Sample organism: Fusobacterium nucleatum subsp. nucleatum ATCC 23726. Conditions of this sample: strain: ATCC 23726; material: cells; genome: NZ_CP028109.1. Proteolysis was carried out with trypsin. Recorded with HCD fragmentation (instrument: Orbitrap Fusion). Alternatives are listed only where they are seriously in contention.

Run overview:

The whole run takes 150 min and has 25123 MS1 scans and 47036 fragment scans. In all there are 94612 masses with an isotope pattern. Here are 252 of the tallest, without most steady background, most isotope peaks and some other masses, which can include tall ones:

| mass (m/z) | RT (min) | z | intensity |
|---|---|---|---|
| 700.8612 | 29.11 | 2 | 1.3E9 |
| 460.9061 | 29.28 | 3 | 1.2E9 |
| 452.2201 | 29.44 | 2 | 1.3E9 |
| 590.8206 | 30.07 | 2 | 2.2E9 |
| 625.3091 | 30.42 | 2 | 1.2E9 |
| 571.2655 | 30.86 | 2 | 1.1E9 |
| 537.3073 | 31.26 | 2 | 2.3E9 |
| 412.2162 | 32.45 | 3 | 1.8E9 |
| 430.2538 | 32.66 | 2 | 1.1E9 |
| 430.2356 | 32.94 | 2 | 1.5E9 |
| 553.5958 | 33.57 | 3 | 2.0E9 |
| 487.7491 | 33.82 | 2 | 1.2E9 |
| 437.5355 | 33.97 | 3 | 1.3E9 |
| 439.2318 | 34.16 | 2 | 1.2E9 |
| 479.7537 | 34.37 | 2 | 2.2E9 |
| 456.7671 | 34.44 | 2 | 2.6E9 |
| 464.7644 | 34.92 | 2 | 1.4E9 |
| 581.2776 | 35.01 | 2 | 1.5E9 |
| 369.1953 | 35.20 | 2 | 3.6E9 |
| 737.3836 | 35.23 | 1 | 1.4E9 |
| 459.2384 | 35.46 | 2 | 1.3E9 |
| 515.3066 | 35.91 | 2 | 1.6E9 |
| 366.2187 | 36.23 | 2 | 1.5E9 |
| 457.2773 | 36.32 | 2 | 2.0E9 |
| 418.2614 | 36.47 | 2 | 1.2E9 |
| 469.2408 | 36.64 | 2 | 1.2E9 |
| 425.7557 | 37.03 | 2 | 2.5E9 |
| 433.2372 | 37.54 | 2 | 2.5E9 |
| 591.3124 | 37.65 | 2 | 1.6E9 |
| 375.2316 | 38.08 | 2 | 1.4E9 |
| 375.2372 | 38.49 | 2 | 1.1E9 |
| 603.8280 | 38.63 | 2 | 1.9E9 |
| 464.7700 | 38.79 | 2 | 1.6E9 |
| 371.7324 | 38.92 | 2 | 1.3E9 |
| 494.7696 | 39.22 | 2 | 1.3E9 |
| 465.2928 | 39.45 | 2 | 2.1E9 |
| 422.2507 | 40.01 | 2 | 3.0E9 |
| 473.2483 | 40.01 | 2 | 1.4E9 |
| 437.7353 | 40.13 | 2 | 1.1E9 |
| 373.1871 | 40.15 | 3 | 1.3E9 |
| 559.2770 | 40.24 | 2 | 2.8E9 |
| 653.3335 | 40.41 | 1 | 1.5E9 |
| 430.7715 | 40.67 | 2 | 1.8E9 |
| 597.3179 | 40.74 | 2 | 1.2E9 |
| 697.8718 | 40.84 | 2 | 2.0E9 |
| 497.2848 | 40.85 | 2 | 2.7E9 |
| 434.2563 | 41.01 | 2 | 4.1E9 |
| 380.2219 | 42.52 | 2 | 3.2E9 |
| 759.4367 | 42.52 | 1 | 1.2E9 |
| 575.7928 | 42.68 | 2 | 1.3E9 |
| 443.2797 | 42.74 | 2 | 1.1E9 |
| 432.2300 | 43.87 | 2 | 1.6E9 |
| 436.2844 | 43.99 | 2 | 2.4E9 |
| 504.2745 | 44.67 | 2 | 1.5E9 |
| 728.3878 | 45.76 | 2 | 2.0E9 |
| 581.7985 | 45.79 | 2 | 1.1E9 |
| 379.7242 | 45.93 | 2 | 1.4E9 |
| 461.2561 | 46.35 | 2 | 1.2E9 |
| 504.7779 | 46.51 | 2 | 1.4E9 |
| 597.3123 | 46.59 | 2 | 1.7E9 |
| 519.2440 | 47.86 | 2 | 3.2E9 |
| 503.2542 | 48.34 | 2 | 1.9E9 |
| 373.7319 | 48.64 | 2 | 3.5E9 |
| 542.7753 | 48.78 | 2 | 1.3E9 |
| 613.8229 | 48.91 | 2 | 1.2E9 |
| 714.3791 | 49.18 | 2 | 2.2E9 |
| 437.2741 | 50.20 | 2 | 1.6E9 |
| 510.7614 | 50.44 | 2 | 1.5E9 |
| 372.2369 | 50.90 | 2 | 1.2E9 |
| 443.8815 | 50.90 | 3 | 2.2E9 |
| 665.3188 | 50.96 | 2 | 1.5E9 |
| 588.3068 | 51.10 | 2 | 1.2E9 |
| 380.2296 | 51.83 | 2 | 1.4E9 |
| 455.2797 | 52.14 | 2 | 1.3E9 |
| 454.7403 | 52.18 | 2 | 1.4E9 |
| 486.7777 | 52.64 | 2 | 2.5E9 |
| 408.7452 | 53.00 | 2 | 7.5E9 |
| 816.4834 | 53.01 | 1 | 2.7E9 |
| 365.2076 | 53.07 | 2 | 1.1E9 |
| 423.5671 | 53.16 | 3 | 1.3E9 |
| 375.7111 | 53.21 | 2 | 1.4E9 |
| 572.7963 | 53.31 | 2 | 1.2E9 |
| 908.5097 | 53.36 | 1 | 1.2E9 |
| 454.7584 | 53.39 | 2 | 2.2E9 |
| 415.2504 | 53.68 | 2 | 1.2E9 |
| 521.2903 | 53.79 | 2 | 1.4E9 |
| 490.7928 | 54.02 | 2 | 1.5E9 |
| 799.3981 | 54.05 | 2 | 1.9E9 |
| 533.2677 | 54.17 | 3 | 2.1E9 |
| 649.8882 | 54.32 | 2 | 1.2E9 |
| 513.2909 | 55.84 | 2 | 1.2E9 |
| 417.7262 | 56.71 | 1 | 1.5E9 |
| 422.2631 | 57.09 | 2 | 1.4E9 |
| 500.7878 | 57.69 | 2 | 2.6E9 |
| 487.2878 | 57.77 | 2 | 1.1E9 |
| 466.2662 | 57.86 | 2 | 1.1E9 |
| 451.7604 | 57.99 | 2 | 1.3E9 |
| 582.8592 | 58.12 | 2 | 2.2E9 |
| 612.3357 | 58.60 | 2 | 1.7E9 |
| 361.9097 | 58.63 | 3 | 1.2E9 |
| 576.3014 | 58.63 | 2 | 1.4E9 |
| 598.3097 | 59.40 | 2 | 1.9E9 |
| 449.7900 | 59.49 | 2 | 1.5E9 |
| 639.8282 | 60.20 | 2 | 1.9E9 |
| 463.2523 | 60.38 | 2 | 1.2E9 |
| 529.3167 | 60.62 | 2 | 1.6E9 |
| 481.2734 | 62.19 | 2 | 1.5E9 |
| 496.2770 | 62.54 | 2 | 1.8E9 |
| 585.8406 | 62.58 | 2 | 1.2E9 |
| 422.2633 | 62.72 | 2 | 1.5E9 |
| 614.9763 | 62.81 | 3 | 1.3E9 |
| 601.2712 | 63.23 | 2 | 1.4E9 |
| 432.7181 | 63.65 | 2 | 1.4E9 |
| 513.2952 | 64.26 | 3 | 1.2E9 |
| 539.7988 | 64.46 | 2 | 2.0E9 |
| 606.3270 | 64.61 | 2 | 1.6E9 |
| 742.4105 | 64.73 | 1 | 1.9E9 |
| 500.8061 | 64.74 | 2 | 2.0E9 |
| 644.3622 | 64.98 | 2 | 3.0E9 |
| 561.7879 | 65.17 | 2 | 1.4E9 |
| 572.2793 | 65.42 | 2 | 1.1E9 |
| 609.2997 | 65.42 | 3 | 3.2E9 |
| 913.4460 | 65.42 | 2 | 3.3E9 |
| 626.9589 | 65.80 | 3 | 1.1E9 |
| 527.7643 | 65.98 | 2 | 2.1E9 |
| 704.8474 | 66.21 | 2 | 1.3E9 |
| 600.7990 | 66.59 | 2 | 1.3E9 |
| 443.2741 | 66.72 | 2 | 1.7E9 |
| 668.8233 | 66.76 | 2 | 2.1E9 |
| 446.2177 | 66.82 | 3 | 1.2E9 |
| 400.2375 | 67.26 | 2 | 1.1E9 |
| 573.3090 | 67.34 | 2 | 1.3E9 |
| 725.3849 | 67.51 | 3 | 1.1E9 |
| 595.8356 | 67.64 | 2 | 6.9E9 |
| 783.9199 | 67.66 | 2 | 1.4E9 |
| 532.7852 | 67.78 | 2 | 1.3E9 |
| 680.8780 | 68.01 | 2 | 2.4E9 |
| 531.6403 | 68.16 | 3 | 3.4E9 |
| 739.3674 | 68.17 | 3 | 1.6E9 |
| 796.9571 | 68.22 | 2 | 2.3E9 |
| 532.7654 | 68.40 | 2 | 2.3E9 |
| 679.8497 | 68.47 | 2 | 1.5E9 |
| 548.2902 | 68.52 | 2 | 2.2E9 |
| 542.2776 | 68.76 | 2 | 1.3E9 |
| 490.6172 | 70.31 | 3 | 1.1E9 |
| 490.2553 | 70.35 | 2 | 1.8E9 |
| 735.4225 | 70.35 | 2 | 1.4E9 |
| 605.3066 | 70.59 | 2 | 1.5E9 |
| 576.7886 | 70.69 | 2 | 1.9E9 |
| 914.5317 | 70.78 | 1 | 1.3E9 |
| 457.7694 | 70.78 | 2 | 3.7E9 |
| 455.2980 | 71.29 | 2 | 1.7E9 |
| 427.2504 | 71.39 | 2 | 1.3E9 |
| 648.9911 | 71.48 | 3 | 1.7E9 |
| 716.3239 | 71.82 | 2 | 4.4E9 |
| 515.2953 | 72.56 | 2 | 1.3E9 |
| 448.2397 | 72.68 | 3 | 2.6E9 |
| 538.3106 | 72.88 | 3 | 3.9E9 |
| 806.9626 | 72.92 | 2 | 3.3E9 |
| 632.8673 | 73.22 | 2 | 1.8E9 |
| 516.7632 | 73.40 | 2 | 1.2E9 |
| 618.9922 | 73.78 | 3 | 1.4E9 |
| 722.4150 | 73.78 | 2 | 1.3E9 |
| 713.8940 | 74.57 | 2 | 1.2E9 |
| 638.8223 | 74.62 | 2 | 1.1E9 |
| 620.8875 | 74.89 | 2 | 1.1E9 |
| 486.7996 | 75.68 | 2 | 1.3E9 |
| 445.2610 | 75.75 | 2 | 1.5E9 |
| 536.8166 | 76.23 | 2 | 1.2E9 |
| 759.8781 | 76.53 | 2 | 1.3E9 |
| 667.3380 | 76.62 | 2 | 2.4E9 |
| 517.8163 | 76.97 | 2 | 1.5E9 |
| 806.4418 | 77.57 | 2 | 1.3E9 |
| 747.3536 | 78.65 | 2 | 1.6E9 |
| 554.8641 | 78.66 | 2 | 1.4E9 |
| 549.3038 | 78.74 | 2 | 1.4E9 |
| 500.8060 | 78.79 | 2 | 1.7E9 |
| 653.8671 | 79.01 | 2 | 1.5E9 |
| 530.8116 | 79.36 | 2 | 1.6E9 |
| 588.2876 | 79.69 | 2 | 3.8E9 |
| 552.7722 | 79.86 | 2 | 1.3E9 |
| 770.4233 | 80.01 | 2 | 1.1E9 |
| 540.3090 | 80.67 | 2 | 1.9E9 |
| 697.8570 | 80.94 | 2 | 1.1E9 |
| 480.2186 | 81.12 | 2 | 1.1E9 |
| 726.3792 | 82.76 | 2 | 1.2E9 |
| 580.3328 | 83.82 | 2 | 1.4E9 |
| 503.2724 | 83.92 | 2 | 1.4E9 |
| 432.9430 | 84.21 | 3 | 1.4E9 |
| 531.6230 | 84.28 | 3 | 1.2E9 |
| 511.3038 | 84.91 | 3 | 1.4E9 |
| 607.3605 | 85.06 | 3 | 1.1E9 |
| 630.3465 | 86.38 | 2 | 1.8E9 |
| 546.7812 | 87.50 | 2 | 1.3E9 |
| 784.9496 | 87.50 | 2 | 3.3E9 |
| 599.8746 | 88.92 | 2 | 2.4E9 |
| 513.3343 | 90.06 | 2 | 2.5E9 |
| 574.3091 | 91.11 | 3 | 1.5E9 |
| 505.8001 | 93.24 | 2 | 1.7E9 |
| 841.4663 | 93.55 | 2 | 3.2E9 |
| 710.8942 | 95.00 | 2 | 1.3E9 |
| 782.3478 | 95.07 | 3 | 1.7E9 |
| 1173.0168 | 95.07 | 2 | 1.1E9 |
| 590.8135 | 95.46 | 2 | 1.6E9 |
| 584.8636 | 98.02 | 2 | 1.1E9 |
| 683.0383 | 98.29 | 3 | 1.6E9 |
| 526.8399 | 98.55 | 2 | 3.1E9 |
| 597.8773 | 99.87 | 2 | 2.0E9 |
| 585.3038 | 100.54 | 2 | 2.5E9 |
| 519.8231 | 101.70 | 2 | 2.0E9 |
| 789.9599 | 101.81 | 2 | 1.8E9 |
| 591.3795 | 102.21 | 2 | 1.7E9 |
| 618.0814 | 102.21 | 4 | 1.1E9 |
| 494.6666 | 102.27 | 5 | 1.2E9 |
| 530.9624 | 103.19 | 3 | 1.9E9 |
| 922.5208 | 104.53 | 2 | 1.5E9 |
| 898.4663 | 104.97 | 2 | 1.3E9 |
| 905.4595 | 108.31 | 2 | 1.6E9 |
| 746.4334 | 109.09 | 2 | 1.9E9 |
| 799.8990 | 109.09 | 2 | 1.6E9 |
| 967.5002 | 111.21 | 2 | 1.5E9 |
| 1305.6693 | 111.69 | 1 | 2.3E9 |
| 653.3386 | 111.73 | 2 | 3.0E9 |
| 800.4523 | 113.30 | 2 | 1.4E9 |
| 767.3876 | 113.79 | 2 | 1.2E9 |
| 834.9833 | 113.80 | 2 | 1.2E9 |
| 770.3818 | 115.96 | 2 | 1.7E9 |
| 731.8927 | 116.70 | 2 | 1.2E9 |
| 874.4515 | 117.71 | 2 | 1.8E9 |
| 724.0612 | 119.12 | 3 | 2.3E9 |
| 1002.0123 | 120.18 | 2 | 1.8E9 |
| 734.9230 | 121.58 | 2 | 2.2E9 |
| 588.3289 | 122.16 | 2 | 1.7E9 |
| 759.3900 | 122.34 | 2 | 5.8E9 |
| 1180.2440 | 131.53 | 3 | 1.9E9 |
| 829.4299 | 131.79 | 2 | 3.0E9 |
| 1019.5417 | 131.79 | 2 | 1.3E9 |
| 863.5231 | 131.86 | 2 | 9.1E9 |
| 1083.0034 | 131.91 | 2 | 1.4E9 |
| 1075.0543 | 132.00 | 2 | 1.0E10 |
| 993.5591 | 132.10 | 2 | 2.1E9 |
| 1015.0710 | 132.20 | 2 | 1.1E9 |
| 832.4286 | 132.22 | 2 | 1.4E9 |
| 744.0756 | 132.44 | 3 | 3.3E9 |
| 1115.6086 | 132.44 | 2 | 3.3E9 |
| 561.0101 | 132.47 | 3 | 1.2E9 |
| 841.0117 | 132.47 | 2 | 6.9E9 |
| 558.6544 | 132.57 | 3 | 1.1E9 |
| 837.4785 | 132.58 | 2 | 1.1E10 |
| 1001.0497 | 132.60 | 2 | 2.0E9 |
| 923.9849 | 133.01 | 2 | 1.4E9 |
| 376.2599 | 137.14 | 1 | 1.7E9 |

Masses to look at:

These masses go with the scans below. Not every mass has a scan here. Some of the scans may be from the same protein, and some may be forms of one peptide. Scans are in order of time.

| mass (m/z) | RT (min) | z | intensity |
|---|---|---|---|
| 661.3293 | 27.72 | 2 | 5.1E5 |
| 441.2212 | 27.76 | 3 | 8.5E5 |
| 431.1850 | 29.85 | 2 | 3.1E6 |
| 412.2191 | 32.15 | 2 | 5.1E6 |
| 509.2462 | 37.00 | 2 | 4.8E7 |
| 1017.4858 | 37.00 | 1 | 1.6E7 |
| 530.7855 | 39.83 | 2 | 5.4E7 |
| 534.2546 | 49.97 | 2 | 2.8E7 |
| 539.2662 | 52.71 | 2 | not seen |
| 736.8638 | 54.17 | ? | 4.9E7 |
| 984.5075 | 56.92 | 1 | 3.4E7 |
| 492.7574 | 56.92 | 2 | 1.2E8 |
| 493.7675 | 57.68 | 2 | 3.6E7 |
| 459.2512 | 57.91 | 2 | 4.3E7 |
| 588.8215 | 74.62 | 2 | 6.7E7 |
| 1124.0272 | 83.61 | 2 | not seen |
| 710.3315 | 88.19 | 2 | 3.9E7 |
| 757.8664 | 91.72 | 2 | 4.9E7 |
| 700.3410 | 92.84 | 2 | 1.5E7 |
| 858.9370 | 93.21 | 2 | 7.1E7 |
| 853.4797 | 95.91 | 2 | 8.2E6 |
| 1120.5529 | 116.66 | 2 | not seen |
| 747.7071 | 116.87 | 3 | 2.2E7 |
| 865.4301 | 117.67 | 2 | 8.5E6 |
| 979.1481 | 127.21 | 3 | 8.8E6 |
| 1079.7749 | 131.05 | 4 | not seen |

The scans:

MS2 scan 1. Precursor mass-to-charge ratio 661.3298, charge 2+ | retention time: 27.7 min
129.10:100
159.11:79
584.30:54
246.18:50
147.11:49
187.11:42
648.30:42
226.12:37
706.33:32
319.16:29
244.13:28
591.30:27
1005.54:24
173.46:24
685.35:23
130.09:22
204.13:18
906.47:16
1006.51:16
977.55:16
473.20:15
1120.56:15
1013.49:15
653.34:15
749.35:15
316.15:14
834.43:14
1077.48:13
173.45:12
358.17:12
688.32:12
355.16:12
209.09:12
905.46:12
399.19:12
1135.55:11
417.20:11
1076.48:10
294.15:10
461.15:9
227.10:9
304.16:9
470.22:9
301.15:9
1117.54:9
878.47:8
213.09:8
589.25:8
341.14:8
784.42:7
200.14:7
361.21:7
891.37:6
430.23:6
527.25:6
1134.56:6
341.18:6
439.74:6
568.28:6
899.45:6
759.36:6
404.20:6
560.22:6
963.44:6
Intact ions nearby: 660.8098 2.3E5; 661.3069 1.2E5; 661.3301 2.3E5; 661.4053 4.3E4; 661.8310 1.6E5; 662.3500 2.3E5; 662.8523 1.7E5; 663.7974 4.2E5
Top hit: SVETAKN[Deamidated]TEDVK [0.99]
Protein: MORN repeat protein (HMPREF0397_0542, D5RBF7)
Peaks accounted for:
* 129.10 = y1-H2O
* 130.09 = y1-NH3
* 147.11 = y1
* 159.11 = a2
* 187.11 = b2
* 246.18 = y2
* 316.15 = b3
* 361.21 = y3
* 399.19 = b4-H2O
* 417.20 = b4
* 430.23 = int. ETAK
* 461.15 = int. N[Deamidated]TED
* 470.22 = b5-H2O
* 568.28 = y10(2+)
* 591.30 = y5
* 688.32 = y6-H2O
* 706.33 = y6
* 834.43 = y7
* 905.46 = y8
* 1006.51 = y9
* 1076.48 = b10
* 1077.48 = b10 M+1
* 1117.54 = y10-H2O
* 1135.55 = y10

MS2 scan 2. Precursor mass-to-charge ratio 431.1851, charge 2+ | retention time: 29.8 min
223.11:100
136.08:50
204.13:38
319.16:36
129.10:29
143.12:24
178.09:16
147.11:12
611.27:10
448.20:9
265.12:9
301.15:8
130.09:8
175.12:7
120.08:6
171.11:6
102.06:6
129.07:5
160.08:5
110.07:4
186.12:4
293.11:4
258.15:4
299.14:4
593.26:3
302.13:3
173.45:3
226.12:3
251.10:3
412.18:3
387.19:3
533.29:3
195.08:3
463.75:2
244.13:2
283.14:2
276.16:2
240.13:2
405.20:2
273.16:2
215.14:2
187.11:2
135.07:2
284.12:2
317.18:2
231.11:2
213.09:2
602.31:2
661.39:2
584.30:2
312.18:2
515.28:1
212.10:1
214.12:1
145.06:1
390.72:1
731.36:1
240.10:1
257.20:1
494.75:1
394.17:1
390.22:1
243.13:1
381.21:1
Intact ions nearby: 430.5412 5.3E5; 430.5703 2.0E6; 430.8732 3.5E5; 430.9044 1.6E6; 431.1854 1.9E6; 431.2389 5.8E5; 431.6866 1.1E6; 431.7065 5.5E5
Top hit: SYYEN[Deamidated]GK [0.99]
Protein: MORN repeat protein (HMPREF0397_0542, D5RBF7)
Peaks accounted for:
* 102.06 = imm. E
* 129.10 = y1-H2O
* 130.09 = y1-NH3
* 136.08 = imm. Y
* 147.11 = y1
* 186.12 = y2-H2O
* 187.11 = y2-NH3
* 204.13 = y2
* 223.11 = a2
* 251.10 = b2
* 265.12 = int. YE-CO
* 293.11 = int. YE
* 301.15 = y3-H2O
* 302.13 = y3-NH3
* 319.16 = y3
* 448.20 = y4
* 593.26 = y5-H2O
* 611.27 = y5

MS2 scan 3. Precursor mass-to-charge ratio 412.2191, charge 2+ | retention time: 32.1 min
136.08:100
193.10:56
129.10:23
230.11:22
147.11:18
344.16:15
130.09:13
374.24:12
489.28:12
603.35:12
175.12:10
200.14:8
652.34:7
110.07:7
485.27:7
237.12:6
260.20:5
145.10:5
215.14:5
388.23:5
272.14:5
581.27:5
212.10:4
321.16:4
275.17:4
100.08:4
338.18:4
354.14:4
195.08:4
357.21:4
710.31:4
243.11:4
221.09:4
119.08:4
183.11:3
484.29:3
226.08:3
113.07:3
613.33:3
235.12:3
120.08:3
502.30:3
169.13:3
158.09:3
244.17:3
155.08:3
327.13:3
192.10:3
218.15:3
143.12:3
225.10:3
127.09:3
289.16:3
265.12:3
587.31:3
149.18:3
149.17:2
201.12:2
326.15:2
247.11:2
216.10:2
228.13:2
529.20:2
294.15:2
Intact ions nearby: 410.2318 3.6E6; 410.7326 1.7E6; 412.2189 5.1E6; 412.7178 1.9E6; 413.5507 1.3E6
Top hit: GYTQNIK [0.45] or GYTQNLK [0.45]
Mass alone cannot separate the I and L versions.
Protein: Outer membrane efflux protein (tolC, D5REV9)
Fragments explained for the first candidate:
* 129.10 = y1-H2O
* 130.09 = y1-NH3
* 136.08 = imm. Y
* 147.11 = y1
* 193.10 = a2
* 200.14 = int. NI-CO
* 212.10 = int. TQ-H2O
* 221.09 = b2
* 228.13 = int. NI
* 230.11 = int. TQ
* 237.12 = int. YT-CO
* 243.11 = int. QN
* 247.11 = int. YT-H2O
* 260.20 = y2
* 265.12 = int. YT
* 294.15 = a3
* 326.15 = int. TQN-H2O
* 344.16 = int. TQN
* 357.21 = y3-NH3
* 374.24 = y3
* 484.29 = y4-H2O
* 485.27 = y4-NH3
* 502.30 = y4
* 603.35 = y5

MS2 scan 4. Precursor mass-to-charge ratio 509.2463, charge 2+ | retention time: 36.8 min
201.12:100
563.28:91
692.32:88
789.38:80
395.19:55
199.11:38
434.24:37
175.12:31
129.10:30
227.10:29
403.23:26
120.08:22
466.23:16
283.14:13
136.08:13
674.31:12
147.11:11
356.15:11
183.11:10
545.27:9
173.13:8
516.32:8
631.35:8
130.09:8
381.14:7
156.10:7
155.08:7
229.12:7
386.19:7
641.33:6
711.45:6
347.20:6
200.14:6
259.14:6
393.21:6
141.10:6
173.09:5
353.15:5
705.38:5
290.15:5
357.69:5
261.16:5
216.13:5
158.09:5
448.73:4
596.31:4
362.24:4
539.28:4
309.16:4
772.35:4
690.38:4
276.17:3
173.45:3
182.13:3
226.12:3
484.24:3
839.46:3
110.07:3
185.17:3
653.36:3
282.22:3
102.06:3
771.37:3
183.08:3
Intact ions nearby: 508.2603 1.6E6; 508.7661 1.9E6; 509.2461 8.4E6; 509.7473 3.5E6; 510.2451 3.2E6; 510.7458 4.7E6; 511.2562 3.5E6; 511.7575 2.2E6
Top hit: DIPEESATR [0.99]
Protein: MORN repeat protein (HMPREF0397_0542, D5RBF7)
Peaks accounted for:
* 102.06 = imm. E
* 155.08 = int. AT-H2O
* 158.09 = y1-NH3
* 173.09 = int. AT
* 175.12 = y1
* 199.11 = int. PE-CO
* 201.12 = a2
* 227.10 = int. PE
* 229.12 = b2
* 259.14 = y2-NH3
* 276.17 = y2
* 347.20 = y3
* 356.15 = int. PEE
* 386.19 = y7-H2O(2+)
* 395.19 = y7(2+)
* 434.24 = y4
* 545.27 = y5-H2O
* 563.28 = y5
* 674.31 = y6-H2O
* 692.32 = y6
* 771.37 = y7-H2O
* 772.35 = y7-NH3
* 789.38 = y7

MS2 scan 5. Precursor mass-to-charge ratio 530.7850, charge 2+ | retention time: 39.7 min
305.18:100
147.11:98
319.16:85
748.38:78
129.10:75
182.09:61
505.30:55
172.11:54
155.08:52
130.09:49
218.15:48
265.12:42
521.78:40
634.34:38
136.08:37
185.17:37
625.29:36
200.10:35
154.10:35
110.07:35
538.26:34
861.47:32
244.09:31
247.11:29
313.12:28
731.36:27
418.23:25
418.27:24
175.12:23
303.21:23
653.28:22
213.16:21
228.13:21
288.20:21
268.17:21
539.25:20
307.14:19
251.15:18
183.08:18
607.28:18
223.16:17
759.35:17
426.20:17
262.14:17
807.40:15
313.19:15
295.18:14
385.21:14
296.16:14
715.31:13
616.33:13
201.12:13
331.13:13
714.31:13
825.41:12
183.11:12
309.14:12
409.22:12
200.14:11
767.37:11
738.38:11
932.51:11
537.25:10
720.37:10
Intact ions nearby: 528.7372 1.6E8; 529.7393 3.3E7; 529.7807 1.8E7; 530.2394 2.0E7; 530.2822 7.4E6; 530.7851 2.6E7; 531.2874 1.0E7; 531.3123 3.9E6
Top hit: QAINESISAK [0.50] or QAINESLSAK [0.50]
Mass alone cannot separate the I and L versions.
Protein: Outer membrane efflux protein (tolC, D5REV9)
Fragments explained for the first candidate:
* 129.10 = y1-H2O
* 130.09 = y1-NH3
* 147.11 = y1
* 172.11 = a2
* 182.09 = b2-H2O
* 183.08 = b2-NH3
* 200.10 = b2
* 200.14 = y2-H2O
* 201.12 = y2-NH3
* 218.15 = y2
* 228.13 = int. IN
* 244.09 = int. NE
* 295.18 = b3-H2O
* 296.16 = b3-NH3
* 305.18 = y3
* 313.12 = int. NES-H2O
* 313.19 = b3
* 331.13 = int. NES
* 409.22 = b4-H2O
* 418.27 = y4
* 505.30 = y5
* 521.78 = precursor-H2O(2+)
* 538.26 = b5-H2O
* 539.25 = b5-NH3
* 616.33 = y6-H2O
* 625.29 = b6-H2O
* 634.34 = y6
* 731.36 = y7-NH3
* 738.38 = b7-H2O
* 748.38 = y7
* 825.41 = b8-H2O
* 861.47 = y8
* 932.51 = y9

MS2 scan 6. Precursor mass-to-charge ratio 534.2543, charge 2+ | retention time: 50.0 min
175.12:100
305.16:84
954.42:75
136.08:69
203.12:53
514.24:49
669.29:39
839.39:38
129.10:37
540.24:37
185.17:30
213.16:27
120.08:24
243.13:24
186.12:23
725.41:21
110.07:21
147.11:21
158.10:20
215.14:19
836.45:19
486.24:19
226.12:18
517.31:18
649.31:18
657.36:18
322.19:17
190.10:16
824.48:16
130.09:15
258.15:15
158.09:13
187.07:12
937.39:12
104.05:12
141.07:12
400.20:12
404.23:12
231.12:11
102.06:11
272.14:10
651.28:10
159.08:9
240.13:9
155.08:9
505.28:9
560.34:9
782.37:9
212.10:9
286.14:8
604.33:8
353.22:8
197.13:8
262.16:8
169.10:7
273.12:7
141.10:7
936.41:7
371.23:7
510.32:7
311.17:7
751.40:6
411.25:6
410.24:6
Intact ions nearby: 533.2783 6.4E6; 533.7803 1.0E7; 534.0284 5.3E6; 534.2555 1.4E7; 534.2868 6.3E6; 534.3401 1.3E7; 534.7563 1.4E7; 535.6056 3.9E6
Top hit: IN[Deamidated]GIESYDR [0.99]
Protein: MORN repeat protein (HMPREF0397_0542, D5RBF7)
Peaks accounted for:
* 102.06 = imm. E
* 136.08 = imm. Y
* 158.09 = y1-NH3
* 175.12 = y1
* 258.15 = a3
* 272.14 = y2-H2O
* 273.12 = y2-NH3
* 286.14 = b3
* 540.24 = y4
* 651.28 = y5-H2O
* 669.29 = y5
* 782.37 = y6
* 839.39 = y7
* 936.41 = y8-H2O
* 937.39 = y8-NH3
* 954.42 = y8

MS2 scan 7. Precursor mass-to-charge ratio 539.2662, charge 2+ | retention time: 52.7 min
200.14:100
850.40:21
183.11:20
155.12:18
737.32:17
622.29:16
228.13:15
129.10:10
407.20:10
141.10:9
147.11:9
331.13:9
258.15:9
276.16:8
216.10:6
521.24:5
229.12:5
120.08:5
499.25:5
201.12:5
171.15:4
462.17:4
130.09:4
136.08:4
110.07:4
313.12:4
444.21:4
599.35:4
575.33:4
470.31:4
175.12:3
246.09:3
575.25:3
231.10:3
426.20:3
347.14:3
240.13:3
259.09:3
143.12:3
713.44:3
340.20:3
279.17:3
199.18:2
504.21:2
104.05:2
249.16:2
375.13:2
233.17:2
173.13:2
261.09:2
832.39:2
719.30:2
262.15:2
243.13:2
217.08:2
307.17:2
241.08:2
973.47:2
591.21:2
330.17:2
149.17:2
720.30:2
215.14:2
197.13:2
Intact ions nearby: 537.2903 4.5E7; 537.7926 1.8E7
Top hit: NIIDTNMEK [0.99]
Protein: Outer membrane efflux protein (tolC, D5REV9)
Peaks accounted for:
* 104.05 = imm. M
* 129.10 = y1-H2O
* 130.09 = y1-NH3
* 147.11 = y1
* 200.14 = a2
* 201.12 = int. ID-CO
* 216.10 = int. TN
* 217.08 = int. DT
* 228.13 = b2
* 229.12 = int. ID
* 246.09 = int. NM
* 258.15 = y2-H2O
* 261.09 = int. ME
* 276.16 = y2
* 313.12 = int. DTN-H2O
* 330.17 = int. IDT
* 331.13 = int. DTN
* 347.14 = int. TNM
* 375.13 = int. NME
* 407.20 = y3
* 444.21 = int. IDTN
* 462.17 = int. DTNM
* 504.21 = y4-NH3
* 521.24 = y4
* 622.29 = y5
* 719.30 = y6-H2O
* 737.32 = y6
* 832.39 = y7-H2O
* 850.40 = y7

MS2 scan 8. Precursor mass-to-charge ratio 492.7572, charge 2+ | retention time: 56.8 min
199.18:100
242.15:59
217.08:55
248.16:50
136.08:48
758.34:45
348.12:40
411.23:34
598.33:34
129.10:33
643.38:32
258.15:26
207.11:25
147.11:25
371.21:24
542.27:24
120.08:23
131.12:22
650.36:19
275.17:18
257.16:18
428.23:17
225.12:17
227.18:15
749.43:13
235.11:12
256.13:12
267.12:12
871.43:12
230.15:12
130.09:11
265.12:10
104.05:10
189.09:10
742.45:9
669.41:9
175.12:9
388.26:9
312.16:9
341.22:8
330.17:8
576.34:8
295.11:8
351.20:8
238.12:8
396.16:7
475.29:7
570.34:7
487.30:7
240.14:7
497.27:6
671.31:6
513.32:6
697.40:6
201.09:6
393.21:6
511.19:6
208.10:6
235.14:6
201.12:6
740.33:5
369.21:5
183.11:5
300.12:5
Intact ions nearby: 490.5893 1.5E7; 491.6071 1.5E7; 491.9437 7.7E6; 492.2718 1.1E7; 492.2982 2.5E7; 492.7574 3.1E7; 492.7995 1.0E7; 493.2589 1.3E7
Top hit: LLSEMYTK [0.99]
Protein: MORN repeat protein (HMPREF0397_0542, D5RBF7)
Peaks accounted for:
* 104.05 = imm. M
* 129.10 = y1-H2O
* 130.09 = y1-NH3
* 136.08 = imm. Y
* 147.11 = y1
* 199.18 = a2
* 227.18 = b2
* 230.15 = y2-H2O
* 248.16 = y2
* 312.16 = int. LSE-H2O
* 330.17 = int. LSE
* 348.12 = int. SEM
* 393.21 = y3-H2O
* 396.16 = int. MYT
* 411.23 = y3
* 511.19 = int. SEMY
* 542.27 = y4
* 671.31 = y5
* 740.33 = y6-H2O
* 758.34 = y6
* 871.43 = y7

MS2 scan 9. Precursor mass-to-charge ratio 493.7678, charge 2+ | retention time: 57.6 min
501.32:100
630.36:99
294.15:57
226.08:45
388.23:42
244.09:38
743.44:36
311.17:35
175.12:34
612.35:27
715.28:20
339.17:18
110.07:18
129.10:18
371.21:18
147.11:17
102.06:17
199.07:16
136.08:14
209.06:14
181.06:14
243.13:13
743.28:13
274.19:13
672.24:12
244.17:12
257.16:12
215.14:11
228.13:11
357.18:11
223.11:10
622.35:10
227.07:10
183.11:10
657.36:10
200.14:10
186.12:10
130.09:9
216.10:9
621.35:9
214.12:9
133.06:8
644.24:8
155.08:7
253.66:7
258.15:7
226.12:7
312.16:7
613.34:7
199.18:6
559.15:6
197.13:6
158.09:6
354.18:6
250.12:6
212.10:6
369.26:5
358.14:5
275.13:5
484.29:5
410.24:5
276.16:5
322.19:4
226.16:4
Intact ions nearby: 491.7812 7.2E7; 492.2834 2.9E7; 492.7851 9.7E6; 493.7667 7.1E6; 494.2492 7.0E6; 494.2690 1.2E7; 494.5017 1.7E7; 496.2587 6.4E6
Top hit: ENIEINVR [0.99]
Protein: Outer membrane efflux protein (tolC, D5REV9)
Peaks accounted for:
* 102.06 = a1
* 158.09 = y1-NH3
* 175.12 = y1
* 186.12 = int. NV-CO
* 200.14 = int. NI-CO
* 214.12 = int. NV
* 215.14 = int. IE-CO
* 216.10 = a2
* 226.08 = b2-H2O
* 227.07 = b2-NH3
* 228.13 = int. NI
* 243.13 = int. IE
* 244.09 = b2
* 257.16 = y2-NH3
* 274.19 = y2
* 339.17 = b3-H2O
* 357.18 = b3
* 371.21 = y3-NH3
* 388.23 = y3
* 484.29 = y4-NH3
* 501.32 = y4
* 612.35 = y5-H2O
* 630.36 = y5
* 743.44 = y6

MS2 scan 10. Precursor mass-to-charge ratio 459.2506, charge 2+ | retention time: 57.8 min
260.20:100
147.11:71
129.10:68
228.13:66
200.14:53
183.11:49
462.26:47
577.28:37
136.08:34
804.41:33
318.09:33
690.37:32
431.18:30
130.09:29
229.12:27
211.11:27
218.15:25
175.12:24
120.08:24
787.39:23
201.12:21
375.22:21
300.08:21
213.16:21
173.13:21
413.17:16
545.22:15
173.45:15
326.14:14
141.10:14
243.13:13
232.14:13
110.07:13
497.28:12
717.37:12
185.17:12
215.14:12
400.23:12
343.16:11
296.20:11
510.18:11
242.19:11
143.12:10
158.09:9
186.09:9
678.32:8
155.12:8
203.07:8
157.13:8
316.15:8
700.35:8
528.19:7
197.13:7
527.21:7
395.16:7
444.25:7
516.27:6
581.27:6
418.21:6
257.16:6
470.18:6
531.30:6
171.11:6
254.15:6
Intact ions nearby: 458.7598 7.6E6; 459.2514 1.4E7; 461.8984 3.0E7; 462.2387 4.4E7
Top hit: INLDSDLK [0.99]
Protein: Outer membrane efflux protein (tolC, D5REV9)
Peaks accounted for:
* 129.10 = y1-H2O
* 130.09 = y1-NH3
* 147.11 = y1
* 200.14 = a2
* 201.12 = int. LD-CO
* 203.07 = int. DS
* 211.11 = b2-NH3
* 228.13 = b2
* 229.12 = int. LD
* 242.19 = y2-H2O
* 260.20 = y2
* 300.08 = int. DSD-H2O
* 316.15 = int. LDS
* 318.09 = int. DSD
* 343.16 = int. NLD
* 375.22 = y3
* 431.18 = int. LDSD
* 444.25 = y4-H2O
* 462.26 = y4
* 577.28 = y5
* 690.37 = y6
* 787.39 = y7-NH3
* 804.41 = y7

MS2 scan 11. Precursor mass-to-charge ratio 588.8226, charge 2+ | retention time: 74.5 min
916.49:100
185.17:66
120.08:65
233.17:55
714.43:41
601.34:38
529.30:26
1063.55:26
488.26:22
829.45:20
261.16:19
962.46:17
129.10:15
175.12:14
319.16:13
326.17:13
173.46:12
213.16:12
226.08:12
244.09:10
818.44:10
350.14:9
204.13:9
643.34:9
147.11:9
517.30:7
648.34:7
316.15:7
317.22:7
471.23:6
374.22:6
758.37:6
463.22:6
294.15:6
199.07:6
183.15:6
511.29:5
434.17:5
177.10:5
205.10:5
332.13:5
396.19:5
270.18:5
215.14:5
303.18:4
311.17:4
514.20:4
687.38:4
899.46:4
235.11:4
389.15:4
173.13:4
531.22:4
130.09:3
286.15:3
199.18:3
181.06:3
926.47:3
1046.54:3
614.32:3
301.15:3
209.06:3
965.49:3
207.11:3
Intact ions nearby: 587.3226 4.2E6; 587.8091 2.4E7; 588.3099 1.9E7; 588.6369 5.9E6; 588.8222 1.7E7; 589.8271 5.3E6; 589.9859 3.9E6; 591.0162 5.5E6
Top hit: IFSDIINAQR [0.99]
Protein: Outer membrane efflux protein (tolC, D5REV9)
Peaks accounted for:
* 120.08 = imm. F
* 175.12 = y1
* 207.11 = int. FS-CO
* 233.17 = a2
* 235.11 = int. FS
* 261.16 = b2
* 286.15 = y2-NH3
* 303.18 = y2
* 316.15 = int. SDI
* 332.13 = int. FSD-H2O
* 350.14 = int. FSD
* 374.22 = y3
* 463.22 = b4
* 471.23 = y4-NH3
* 488.26 = y4
* 601.34 = y5
* 714.43 = y6
* 829.45 = y7
* 899.46 = y8-NH3
* 916.49 = y8
* 1063.55 = y9
Apparently also in the isolation window: IVGFDNPIDGK (2+), giving y1 147.11, y2 204.13, b2 213.16, b3 270.18, y3 319.16, y5 529.30, y6 643.34, y7 758.37, y9 962.46

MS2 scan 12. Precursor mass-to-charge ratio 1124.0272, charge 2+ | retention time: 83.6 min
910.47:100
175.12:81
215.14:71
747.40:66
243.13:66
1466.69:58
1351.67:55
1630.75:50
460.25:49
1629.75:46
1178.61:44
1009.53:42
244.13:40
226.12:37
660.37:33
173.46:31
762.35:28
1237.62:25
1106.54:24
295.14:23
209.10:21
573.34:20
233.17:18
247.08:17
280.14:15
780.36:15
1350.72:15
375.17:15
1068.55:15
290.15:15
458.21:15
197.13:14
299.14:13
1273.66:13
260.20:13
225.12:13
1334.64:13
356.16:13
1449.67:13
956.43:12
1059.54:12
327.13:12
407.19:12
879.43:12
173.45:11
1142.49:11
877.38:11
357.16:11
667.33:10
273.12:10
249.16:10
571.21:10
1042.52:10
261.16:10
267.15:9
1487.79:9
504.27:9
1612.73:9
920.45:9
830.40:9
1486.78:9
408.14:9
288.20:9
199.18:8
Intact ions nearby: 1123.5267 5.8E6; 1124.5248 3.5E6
Top hit: unidentified
Several fragments fit a peptide of similar m/z: ELMDKYDNNNVYSSLGLDR (2+), giving y1 175.12, b2 243.13, y2 290.15, y4 460.25, y5 573.34, y6 660.37, y7 747.40, b6 780.36, y8 910.47, y9 1009.53, y11 1237.62, y12 1351.67, y13 1466.69, y14 1629.75

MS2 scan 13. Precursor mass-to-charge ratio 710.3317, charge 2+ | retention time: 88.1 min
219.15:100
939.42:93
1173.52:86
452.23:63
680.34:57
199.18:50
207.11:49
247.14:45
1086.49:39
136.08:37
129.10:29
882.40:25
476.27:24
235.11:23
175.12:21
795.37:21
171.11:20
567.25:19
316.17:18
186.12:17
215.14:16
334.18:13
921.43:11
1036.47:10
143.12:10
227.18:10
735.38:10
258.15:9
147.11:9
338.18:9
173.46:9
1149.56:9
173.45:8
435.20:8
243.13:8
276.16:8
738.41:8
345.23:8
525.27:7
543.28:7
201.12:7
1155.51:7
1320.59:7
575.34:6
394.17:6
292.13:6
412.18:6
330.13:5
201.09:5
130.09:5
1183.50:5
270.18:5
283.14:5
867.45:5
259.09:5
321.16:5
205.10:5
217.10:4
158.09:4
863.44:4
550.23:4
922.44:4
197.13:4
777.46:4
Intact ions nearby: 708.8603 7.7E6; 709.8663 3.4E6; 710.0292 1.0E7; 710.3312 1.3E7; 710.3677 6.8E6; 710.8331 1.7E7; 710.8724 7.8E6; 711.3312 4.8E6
Top hit: VFSFGSDLDNYR [0.99]
Protein: Outer membrane efflux protein (tolC, D5REV9)
Peaks accounted for:
* 136.08 = imm. Y
* 158.09 = y1-NH3
* 175.12 = y1
* 205.10 = int. FG
* 207.11 = int. FS-CO
* 217.10 = int. FS-H2O
* 219.15 = a2
* 235.11 = int. FS
* 247.14 = b2
* 292.13 = int. SFG
* 316.17 = b3-H2O
* 321.16 = y2-NH3
* 334.18 = b3
* 338.18 = y2
* 435.20 = y3-NH3
* 452.23 = y3
* 550.23 = y4-NH3
* 567.25 = y4
* 680.34 = y5
* 795.37 = y6
* 882.40 = y7
* 939.42 = y8
* 1086.49 = y9
* 1155.51 = y10-H2O
* 1173.52 = y10
* 1320.59 = y11

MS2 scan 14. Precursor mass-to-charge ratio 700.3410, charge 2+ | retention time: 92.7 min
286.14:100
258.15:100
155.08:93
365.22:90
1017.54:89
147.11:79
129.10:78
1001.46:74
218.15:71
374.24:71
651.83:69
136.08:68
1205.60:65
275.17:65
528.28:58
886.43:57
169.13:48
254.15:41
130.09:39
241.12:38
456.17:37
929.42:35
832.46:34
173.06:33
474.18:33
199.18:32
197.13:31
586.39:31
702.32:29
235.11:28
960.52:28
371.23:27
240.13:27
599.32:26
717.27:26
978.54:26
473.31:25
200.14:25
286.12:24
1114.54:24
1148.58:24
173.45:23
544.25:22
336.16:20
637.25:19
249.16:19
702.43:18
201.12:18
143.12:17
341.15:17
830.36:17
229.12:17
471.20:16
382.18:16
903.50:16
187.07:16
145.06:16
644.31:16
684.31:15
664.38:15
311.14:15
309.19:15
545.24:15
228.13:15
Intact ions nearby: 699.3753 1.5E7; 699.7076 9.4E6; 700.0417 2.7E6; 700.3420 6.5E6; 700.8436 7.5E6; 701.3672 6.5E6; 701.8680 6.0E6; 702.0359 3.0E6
Top hit: N[Deamidated]GLLDGETAYFAK [0.98]
Protein: MORN repeat protein (HMPREF0397_0542, D5RBF7)
Peaks accounted for:
* 129.10 = y1-H2O
* 130.09 = y1-NH3
* 136.08 = imm. Y
* 145.06 = a2
* 147.11 = y1
* 173.06 = b2
* 200.14 = y2-H2O
* 201.12 = y2-NH3
* 218.15 = y2
* 258.15 = a3
* 286.14 = b3
* 336.16 = int. TAY
* 365.22 = y3
* 382.18 = int. AYF
* 528.28 = y4
* 599.32 = y5
* 886.43 = y8
* 1001.46 = y9
* 1114.54 = y10

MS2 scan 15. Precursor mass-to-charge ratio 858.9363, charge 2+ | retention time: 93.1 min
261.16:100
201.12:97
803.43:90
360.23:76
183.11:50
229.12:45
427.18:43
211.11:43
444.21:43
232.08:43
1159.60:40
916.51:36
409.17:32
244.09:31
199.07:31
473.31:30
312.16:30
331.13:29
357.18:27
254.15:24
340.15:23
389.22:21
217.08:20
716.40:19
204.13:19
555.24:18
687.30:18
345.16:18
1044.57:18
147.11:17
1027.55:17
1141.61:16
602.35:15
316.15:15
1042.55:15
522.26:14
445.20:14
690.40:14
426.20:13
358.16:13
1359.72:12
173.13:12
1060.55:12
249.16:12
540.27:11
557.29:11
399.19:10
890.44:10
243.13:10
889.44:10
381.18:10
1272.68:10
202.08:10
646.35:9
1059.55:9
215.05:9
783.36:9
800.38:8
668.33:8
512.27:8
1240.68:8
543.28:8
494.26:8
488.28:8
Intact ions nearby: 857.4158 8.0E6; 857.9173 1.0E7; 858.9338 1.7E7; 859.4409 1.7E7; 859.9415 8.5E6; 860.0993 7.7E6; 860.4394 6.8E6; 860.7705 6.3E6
Top hit: EVESLDQISNEIVGGK [0.99]
Protein: MORN repeat protein (HMPREF0397_0542, D5RBF7)
Peaks accounted for:
* 147.11 = y1
* 199.07 = int. ES-H2O
* 201.12 = a2
* 202.08 = int. SN
* 204.13 = y2
* 211.11 = b2-H2O
* 217.08 = int. ES
* 229.12 = b2
* 243.13 = int. EI
* 244.09 = int. DQ
* 261.16 = y3
* 316.15 = int. VES
* 331.13 = int. SNE
* 340.15 = b3-H2O
* 357.18 = int. LDQ
* 358.16 = b3
* 360.23 = y4
* 427.18 = b4-H2O
* 444.21 = int. SLDQ
* 445.20 = b4
* 473.31 = y5
* 540.27 = b5-H2O
* 602.35 = y6
* 716.40 = y7
* 783.36 = b7-H2O
* 803.43 = y8
* 916.51 = y9
* 1027.55 = y10-NH3
* 1044.57 = y10
* 1159.60 = y11
* 1272.68 = y12
* 1359.72 = y13
Apparently also in the isolation window: AC[Carbamidomethyl]LFYGLGADGTVGANK (2+), giving b2 232.08, b3 345.16, y4 389.22, y5 488.28, y7 646.35, y10 889.44, y12 1059.55

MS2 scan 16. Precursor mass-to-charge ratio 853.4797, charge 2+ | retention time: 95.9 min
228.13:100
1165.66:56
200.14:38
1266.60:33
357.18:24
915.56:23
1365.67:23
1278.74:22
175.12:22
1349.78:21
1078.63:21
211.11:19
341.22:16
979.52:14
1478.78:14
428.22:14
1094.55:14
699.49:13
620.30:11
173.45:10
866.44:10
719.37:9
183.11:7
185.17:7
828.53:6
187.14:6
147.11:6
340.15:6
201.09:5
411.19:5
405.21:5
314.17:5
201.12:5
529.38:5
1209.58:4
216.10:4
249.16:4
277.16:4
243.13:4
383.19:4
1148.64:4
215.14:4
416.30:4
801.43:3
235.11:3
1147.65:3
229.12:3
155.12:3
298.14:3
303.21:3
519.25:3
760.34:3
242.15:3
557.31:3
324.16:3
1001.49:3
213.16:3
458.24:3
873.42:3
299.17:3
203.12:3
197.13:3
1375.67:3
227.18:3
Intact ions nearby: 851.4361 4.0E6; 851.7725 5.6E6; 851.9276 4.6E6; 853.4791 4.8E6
Top hit: NLEALSYSEGILLKR [0.99]
Protein: Outer membrane efflux protein (tolC, D5REV9)
Peaks accounted for:
* 175.12 = y1
* 183.11 = int. LS-H2O
* 200.14 = a2
* 201.09 = int. EA
* 201.12 = int. LS
* 211.11 = b2-NH3
* 215.14 = int. LE-CO
* 227.18 = int. IL
* 228.13 = b2
* 243.13 = int. LE
* 303.21 = y2
* 314.17 = int. LEA
* 340.15 = b3-NH3
* 357.18 = b3
* 411.19 = b4-NH3
* 416.30 = y3
* 428.22 = b4
* 529.38 = y4
* 699.49 = y6
* 828.53 = y7
* 915.56 = y8
* 1078.63 = y9
* 1147.65 = y10-H2O
* 1148.64 = y10-NH3
* 1165.66 = y10
* 1278.74 = y11
* 1349.78 = y12
Apparently also in the isolation window: VQIVGDDLFVTNTER (2+), giving b3 341.22, y3 405.21, y4 519.25, y5 620.30, y6 719.37, y7 866.44, y8 979.52, y9 1094.55, y10 1209.58, y11 1266.60, y12 1365.67

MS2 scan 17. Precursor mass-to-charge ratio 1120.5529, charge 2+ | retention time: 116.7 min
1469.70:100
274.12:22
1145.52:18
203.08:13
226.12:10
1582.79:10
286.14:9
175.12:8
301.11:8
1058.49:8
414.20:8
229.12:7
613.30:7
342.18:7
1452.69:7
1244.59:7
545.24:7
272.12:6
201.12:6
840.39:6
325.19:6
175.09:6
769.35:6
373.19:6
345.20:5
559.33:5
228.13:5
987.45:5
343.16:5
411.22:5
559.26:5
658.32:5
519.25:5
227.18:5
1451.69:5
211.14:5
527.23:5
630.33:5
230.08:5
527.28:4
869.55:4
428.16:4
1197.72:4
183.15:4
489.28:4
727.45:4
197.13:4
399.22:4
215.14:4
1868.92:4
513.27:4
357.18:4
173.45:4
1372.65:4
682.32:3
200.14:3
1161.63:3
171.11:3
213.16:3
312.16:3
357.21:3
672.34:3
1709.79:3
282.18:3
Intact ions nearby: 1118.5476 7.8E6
Top hit: MAAVGDLLPQVSAFASYGTGER [0.99]
Protein: Outer membrane efflux protein (tolC, D5REV9)
Peaks accounted for:
* 171.11 = int. AV
* 175.09 = a2
* 175.12 = y1
* 183.15 = int. LP-CO
* 200.14 = int. QV-CO
* 201.12 = int. DL-CO
* 203.08 = b2
* 211.14 = int. LP
* 226.12 = int. PQ
* 227.18 = int. LL
* 228.13 = int. QV
* 229.12 = int. DL
* 272.12 = int. VGD
* 274.12 = b3
* 286.14 = int. GDL
* 325.19 = int. PQV
* 343.16 = int. AVGD
* 345.20 = a4
* 373.19 = b4
* 399.22 = int. GDLL
* 519.25 = y5
* 527.23 = b6-H2O
* 545.24 = b6
* 630.33 = a7
* 658.32 = b7
* 682.32 = y6
* 769.35 = y7
* 840.39 = y8
* 987.45 = y9
* 1058.49 = y10
* 1145.52 = y11
* 1244.59 = y12
* 1372.65 = y13
* 1451.69 = y14-H2O
* 1452.69 = y14-NH3
* 1469.70 = y14
* 1582.79 = y15

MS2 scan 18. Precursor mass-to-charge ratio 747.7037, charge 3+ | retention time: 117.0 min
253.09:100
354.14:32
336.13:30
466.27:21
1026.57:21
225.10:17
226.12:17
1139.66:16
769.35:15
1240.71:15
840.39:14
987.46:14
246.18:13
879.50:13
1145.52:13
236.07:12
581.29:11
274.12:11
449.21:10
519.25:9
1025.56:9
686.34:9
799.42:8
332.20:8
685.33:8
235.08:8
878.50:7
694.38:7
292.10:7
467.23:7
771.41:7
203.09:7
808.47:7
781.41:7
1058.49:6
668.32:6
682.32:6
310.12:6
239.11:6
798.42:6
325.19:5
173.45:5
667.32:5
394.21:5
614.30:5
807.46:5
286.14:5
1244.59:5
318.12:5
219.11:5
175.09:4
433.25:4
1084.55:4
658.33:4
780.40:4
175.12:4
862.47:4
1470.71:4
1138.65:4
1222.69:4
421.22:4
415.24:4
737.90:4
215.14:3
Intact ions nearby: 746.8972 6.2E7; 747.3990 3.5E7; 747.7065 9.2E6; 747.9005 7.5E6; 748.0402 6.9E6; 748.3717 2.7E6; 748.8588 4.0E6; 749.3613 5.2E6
Top hit: MAAVGDLLPQVSAFASYGTGER via the M+1 peak [0.75] or MAAVGDLLPQ[Deamidated]VSAFASYGTGER [0.20]
The extra dalton could be deamidation or an isotope peak.
Protein: Outer membrane efflux protein (tolC, D5REV9)
Fragments explained for the first candidate:
* 175.09 = a2
* 175.12 = y1
* 203.09 = b2
* 274.12 = b3
* 519.25 = y5
* 658.33 = b7
* 682.32 = y6
* 769.35 = y7
* 771.41 = b8
* 840.39 = y8
* 987.46 = y9
* 1058.49 = y10
* 1145.52 = y11
* 1244.59 = y12

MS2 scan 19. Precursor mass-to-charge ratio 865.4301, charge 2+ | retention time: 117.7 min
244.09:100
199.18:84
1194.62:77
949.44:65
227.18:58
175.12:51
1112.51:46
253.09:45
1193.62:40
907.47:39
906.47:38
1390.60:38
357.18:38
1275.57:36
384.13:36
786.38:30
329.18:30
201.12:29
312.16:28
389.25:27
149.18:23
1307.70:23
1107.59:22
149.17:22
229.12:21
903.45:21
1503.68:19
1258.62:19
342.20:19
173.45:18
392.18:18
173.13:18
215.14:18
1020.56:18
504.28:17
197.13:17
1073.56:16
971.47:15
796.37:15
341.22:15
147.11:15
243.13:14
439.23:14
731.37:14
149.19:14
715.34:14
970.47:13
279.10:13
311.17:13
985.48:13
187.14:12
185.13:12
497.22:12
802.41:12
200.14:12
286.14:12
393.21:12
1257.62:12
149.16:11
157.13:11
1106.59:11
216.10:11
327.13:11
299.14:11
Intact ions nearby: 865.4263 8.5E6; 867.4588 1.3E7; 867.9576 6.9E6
Top hit: LLLDYYYAFETYR [0.99]
Protein: Outer membrane efflux protein (tolC, D5REV9)
Peaks accounted for:
* 175.12 = y1
* 199.18 = a2
* 227.18 = b2
* 342.20 = int. LLD
* 392.18 = int. LDY
* 439.23 = y3
* 715.34 = y5
* 786.38 = y6
* 949.44 = y7
* 1112.51 = y8
* 1275.57 = y9
* 1390.60 = y10
* 1503.68 = y11

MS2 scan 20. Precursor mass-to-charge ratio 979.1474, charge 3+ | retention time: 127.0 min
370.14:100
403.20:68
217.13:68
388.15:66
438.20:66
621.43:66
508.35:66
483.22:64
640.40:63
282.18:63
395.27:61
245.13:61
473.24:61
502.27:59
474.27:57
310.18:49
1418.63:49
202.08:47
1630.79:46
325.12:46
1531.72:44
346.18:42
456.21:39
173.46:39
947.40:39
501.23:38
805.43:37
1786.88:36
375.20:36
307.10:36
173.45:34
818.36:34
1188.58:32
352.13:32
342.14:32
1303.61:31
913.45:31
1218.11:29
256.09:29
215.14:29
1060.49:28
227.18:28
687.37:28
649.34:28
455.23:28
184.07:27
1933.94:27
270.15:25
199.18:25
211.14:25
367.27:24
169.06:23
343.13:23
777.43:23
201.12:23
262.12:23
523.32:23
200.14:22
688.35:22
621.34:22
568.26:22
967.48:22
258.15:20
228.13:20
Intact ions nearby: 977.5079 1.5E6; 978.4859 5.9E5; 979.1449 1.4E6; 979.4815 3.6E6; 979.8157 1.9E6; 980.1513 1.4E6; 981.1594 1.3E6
Top hit: EGSNIPFTGVFGVVIDDKIESYEEYK [0.99]
Protein: MORN repeat protein (HMPREF0397_0542, D5RBF7)
Peaks accounted for:
* 169.06 = b2-H2O
* 256.09 = b3-H2O
* 258.15 = int. TGV
* 310.18 = y2
* 346.18 = int. PFT
* 370.14 = b4-H2O
* 388.15 = b4
* 403.20 = int. PFTG
* 473.24 = a5
* 483.22 = b5-H2O
* 501.23 = b5
* 502.27 = int. PFTGV
* 568.26 = y4
* 649.34 = int. PFTGVF
* 818.36 = y6
* 947.40 = y7
* 967.48 = y16(2+)
* 1060.49 = y8
* 1188.58 = y9
* 1218.11 = y21(2+)
* 1303.61 = y10
* 1418.63 = y11
* 1531.72 = y12
* 1630.79 = y13
* 1786.88 = y15
* 1933.94 = y16

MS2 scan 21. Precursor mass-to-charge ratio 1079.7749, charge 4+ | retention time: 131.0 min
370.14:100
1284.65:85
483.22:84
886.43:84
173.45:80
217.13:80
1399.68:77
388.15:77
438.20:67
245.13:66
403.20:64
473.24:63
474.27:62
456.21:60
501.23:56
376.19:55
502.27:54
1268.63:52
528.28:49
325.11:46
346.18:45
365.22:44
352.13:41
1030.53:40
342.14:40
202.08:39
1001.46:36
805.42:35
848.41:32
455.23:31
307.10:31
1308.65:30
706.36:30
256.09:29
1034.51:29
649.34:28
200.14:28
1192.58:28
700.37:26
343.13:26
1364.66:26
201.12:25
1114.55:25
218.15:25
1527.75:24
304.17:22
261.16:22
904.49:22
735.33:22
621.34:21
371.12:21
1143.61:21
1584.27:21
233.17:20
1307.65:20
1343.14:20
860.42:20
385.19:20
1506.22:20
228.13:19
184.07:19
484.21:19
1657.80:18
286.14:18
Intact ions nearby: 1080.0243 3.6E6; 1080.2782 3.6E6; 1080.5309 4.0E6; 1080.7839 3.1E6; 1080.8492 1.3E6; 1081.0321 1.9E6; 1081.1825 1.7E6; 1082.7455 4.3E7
Compared with scan 14, this peptide measures about 2916.40 Da heavier. Recurring here: scan 14's y2, y3, y4, y8, y9 and y10.
Top hit: EGSNIPFTGVFGVVIDDKIESYEEYKN[Deamidated]GLLDGETAYFAK [0.90]
Protein: MORN repeat protein (HMPREF0397_0542, D5RBF7)
Peaks accounted for:
* 200.14 = y2-H2O
* 201.12 = y2-NH3
* 218.15 = y2
* 256.09 = b3-H2O
* 286.14 = int. N[Deamidated]GL
* 304.17 = int. GVF
* 346.18 = int. PFT
* 365.22 = y3
* 370.14 = b4-H2O
* 371.12 = b4-NH3
* 388.15 = b4
* 403.20 = int. PFTG
* 473.24 = a5
* 483.22 = b5-H2O
* 484.21 = b5-NH3
* 501.23 = b5
* 502.27 = int. PFTGV
* 528.28 = y4
* 649.34 = int. PFTGVF
* 700.37 = y6
* 886.43 = y8
* 1001.46 = y9
* 1114.55 = y10
* 1284.65 = y12
* 1399.68 = y13
* 1506.22 = y26(2+)
* 1584.27 = y28(2+)
* 1657.80 = y29(2+)

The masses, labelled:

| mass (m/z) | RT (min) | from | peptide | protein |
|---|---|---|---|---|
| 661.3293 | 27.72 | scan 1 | SVETAKN[Deamidated]TEDVK | MORN repeat protein (D5RBF7) |
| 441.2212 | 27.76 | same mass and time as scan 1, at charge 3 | SVETAKN[Deamidated]TEDVK | MORN repeat protein (D5RBF7) |
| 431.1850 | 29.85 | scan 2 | SYYEN[Deamidated]GK | MORN repeat protein (D5RBF7) |
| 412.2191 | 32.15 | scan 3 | GYTQNIK (I or L uncertain) | tolC |
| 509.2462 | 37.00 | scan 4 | DIPEESATR | MORN repeat protein (D5RBF7) |
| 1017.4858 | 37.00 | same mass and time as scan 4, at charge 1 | DIPEESATR | MORN repeat protein (D5RBF7) |
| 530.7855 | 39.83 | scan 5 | QAINESISAK (I or L uncertain) | tolC |
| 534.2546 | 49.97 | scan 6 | IN[Deamidated]GIESYDR | MORN repeat protein (D5RBF7) |
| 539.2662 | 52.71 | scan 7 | NIIDTNMEK | tolC |
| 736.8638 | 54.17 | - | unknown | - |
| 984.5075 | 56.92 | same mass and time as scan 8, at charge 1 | LLSEMYTK | MORN repeat protein (D5RBF7) |
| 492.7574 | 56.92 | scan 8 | LLSEMYTK | MORN repeat protein (D5RBF7) |
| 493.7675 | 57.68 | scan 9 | ENIEINVR | tolC |
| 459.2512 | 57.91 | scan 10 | INLDSDLK | tolC |
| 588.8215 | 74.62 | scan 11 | IFSDIINAQR | tolC |
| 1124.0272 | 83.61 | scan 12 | unknown | - |
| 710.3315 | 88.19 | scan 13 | VFSFGSDLDNYR | tolC |
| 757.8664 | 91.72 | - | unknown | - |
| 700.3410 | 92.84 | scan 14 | N[Deamidated]GLLDGETAYFAK | MORN repeat protein (D5RBF7) |
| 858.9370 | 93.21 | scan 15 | EVESLDQISNEIVGGK | MORN repeat protein (D5RBF7) |
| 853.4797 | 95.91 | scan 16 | NLEALSYSEGILLKR | tolC |
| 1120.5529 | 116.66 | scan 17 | MAAVGDLLPQVSAFASYGTGER | tolC |
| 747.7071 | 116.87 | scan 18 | MAAVGDLLPQVSAFASYGTGER via the M+1 peak (uncertain) | tolC |
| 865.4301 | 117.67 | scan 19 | LLLDYYYAFETYR | tolC |
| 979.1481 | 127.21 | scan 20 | EGSNIPFTGVFGVVIDDKIESYEEYK | MORN repeat protein (D5RBF7) |
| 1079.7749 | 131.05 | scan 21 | EGSNIPFTGVFGVVIDDKIESYEEYKN[Deamidated]GLLDGETAYFAK | MORN repeat protein (D5RBF7) |

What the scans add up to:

- Scans 1, 2, 4, 6, 8, 14, 15, 20 and 21: 9 peptides of MORN repeat protein (HMPREF0397_0542, D5RBF7). These scans cover residues 26-41, 51-71, 94-132, 138-145, 154-160 and 172-180 of its 247 residues.
- Scans 3, 5, 7, 9, 10, 11, 13, 16, 17, 18 and 19: 10 peptides of Outer membrane efflux protein (tolC, D5REV9). These scans cover residues 90-96, 139-163, 200-208, 236-253, 267-288, 310-321, 339-346 and 407-419 of its 423 residues.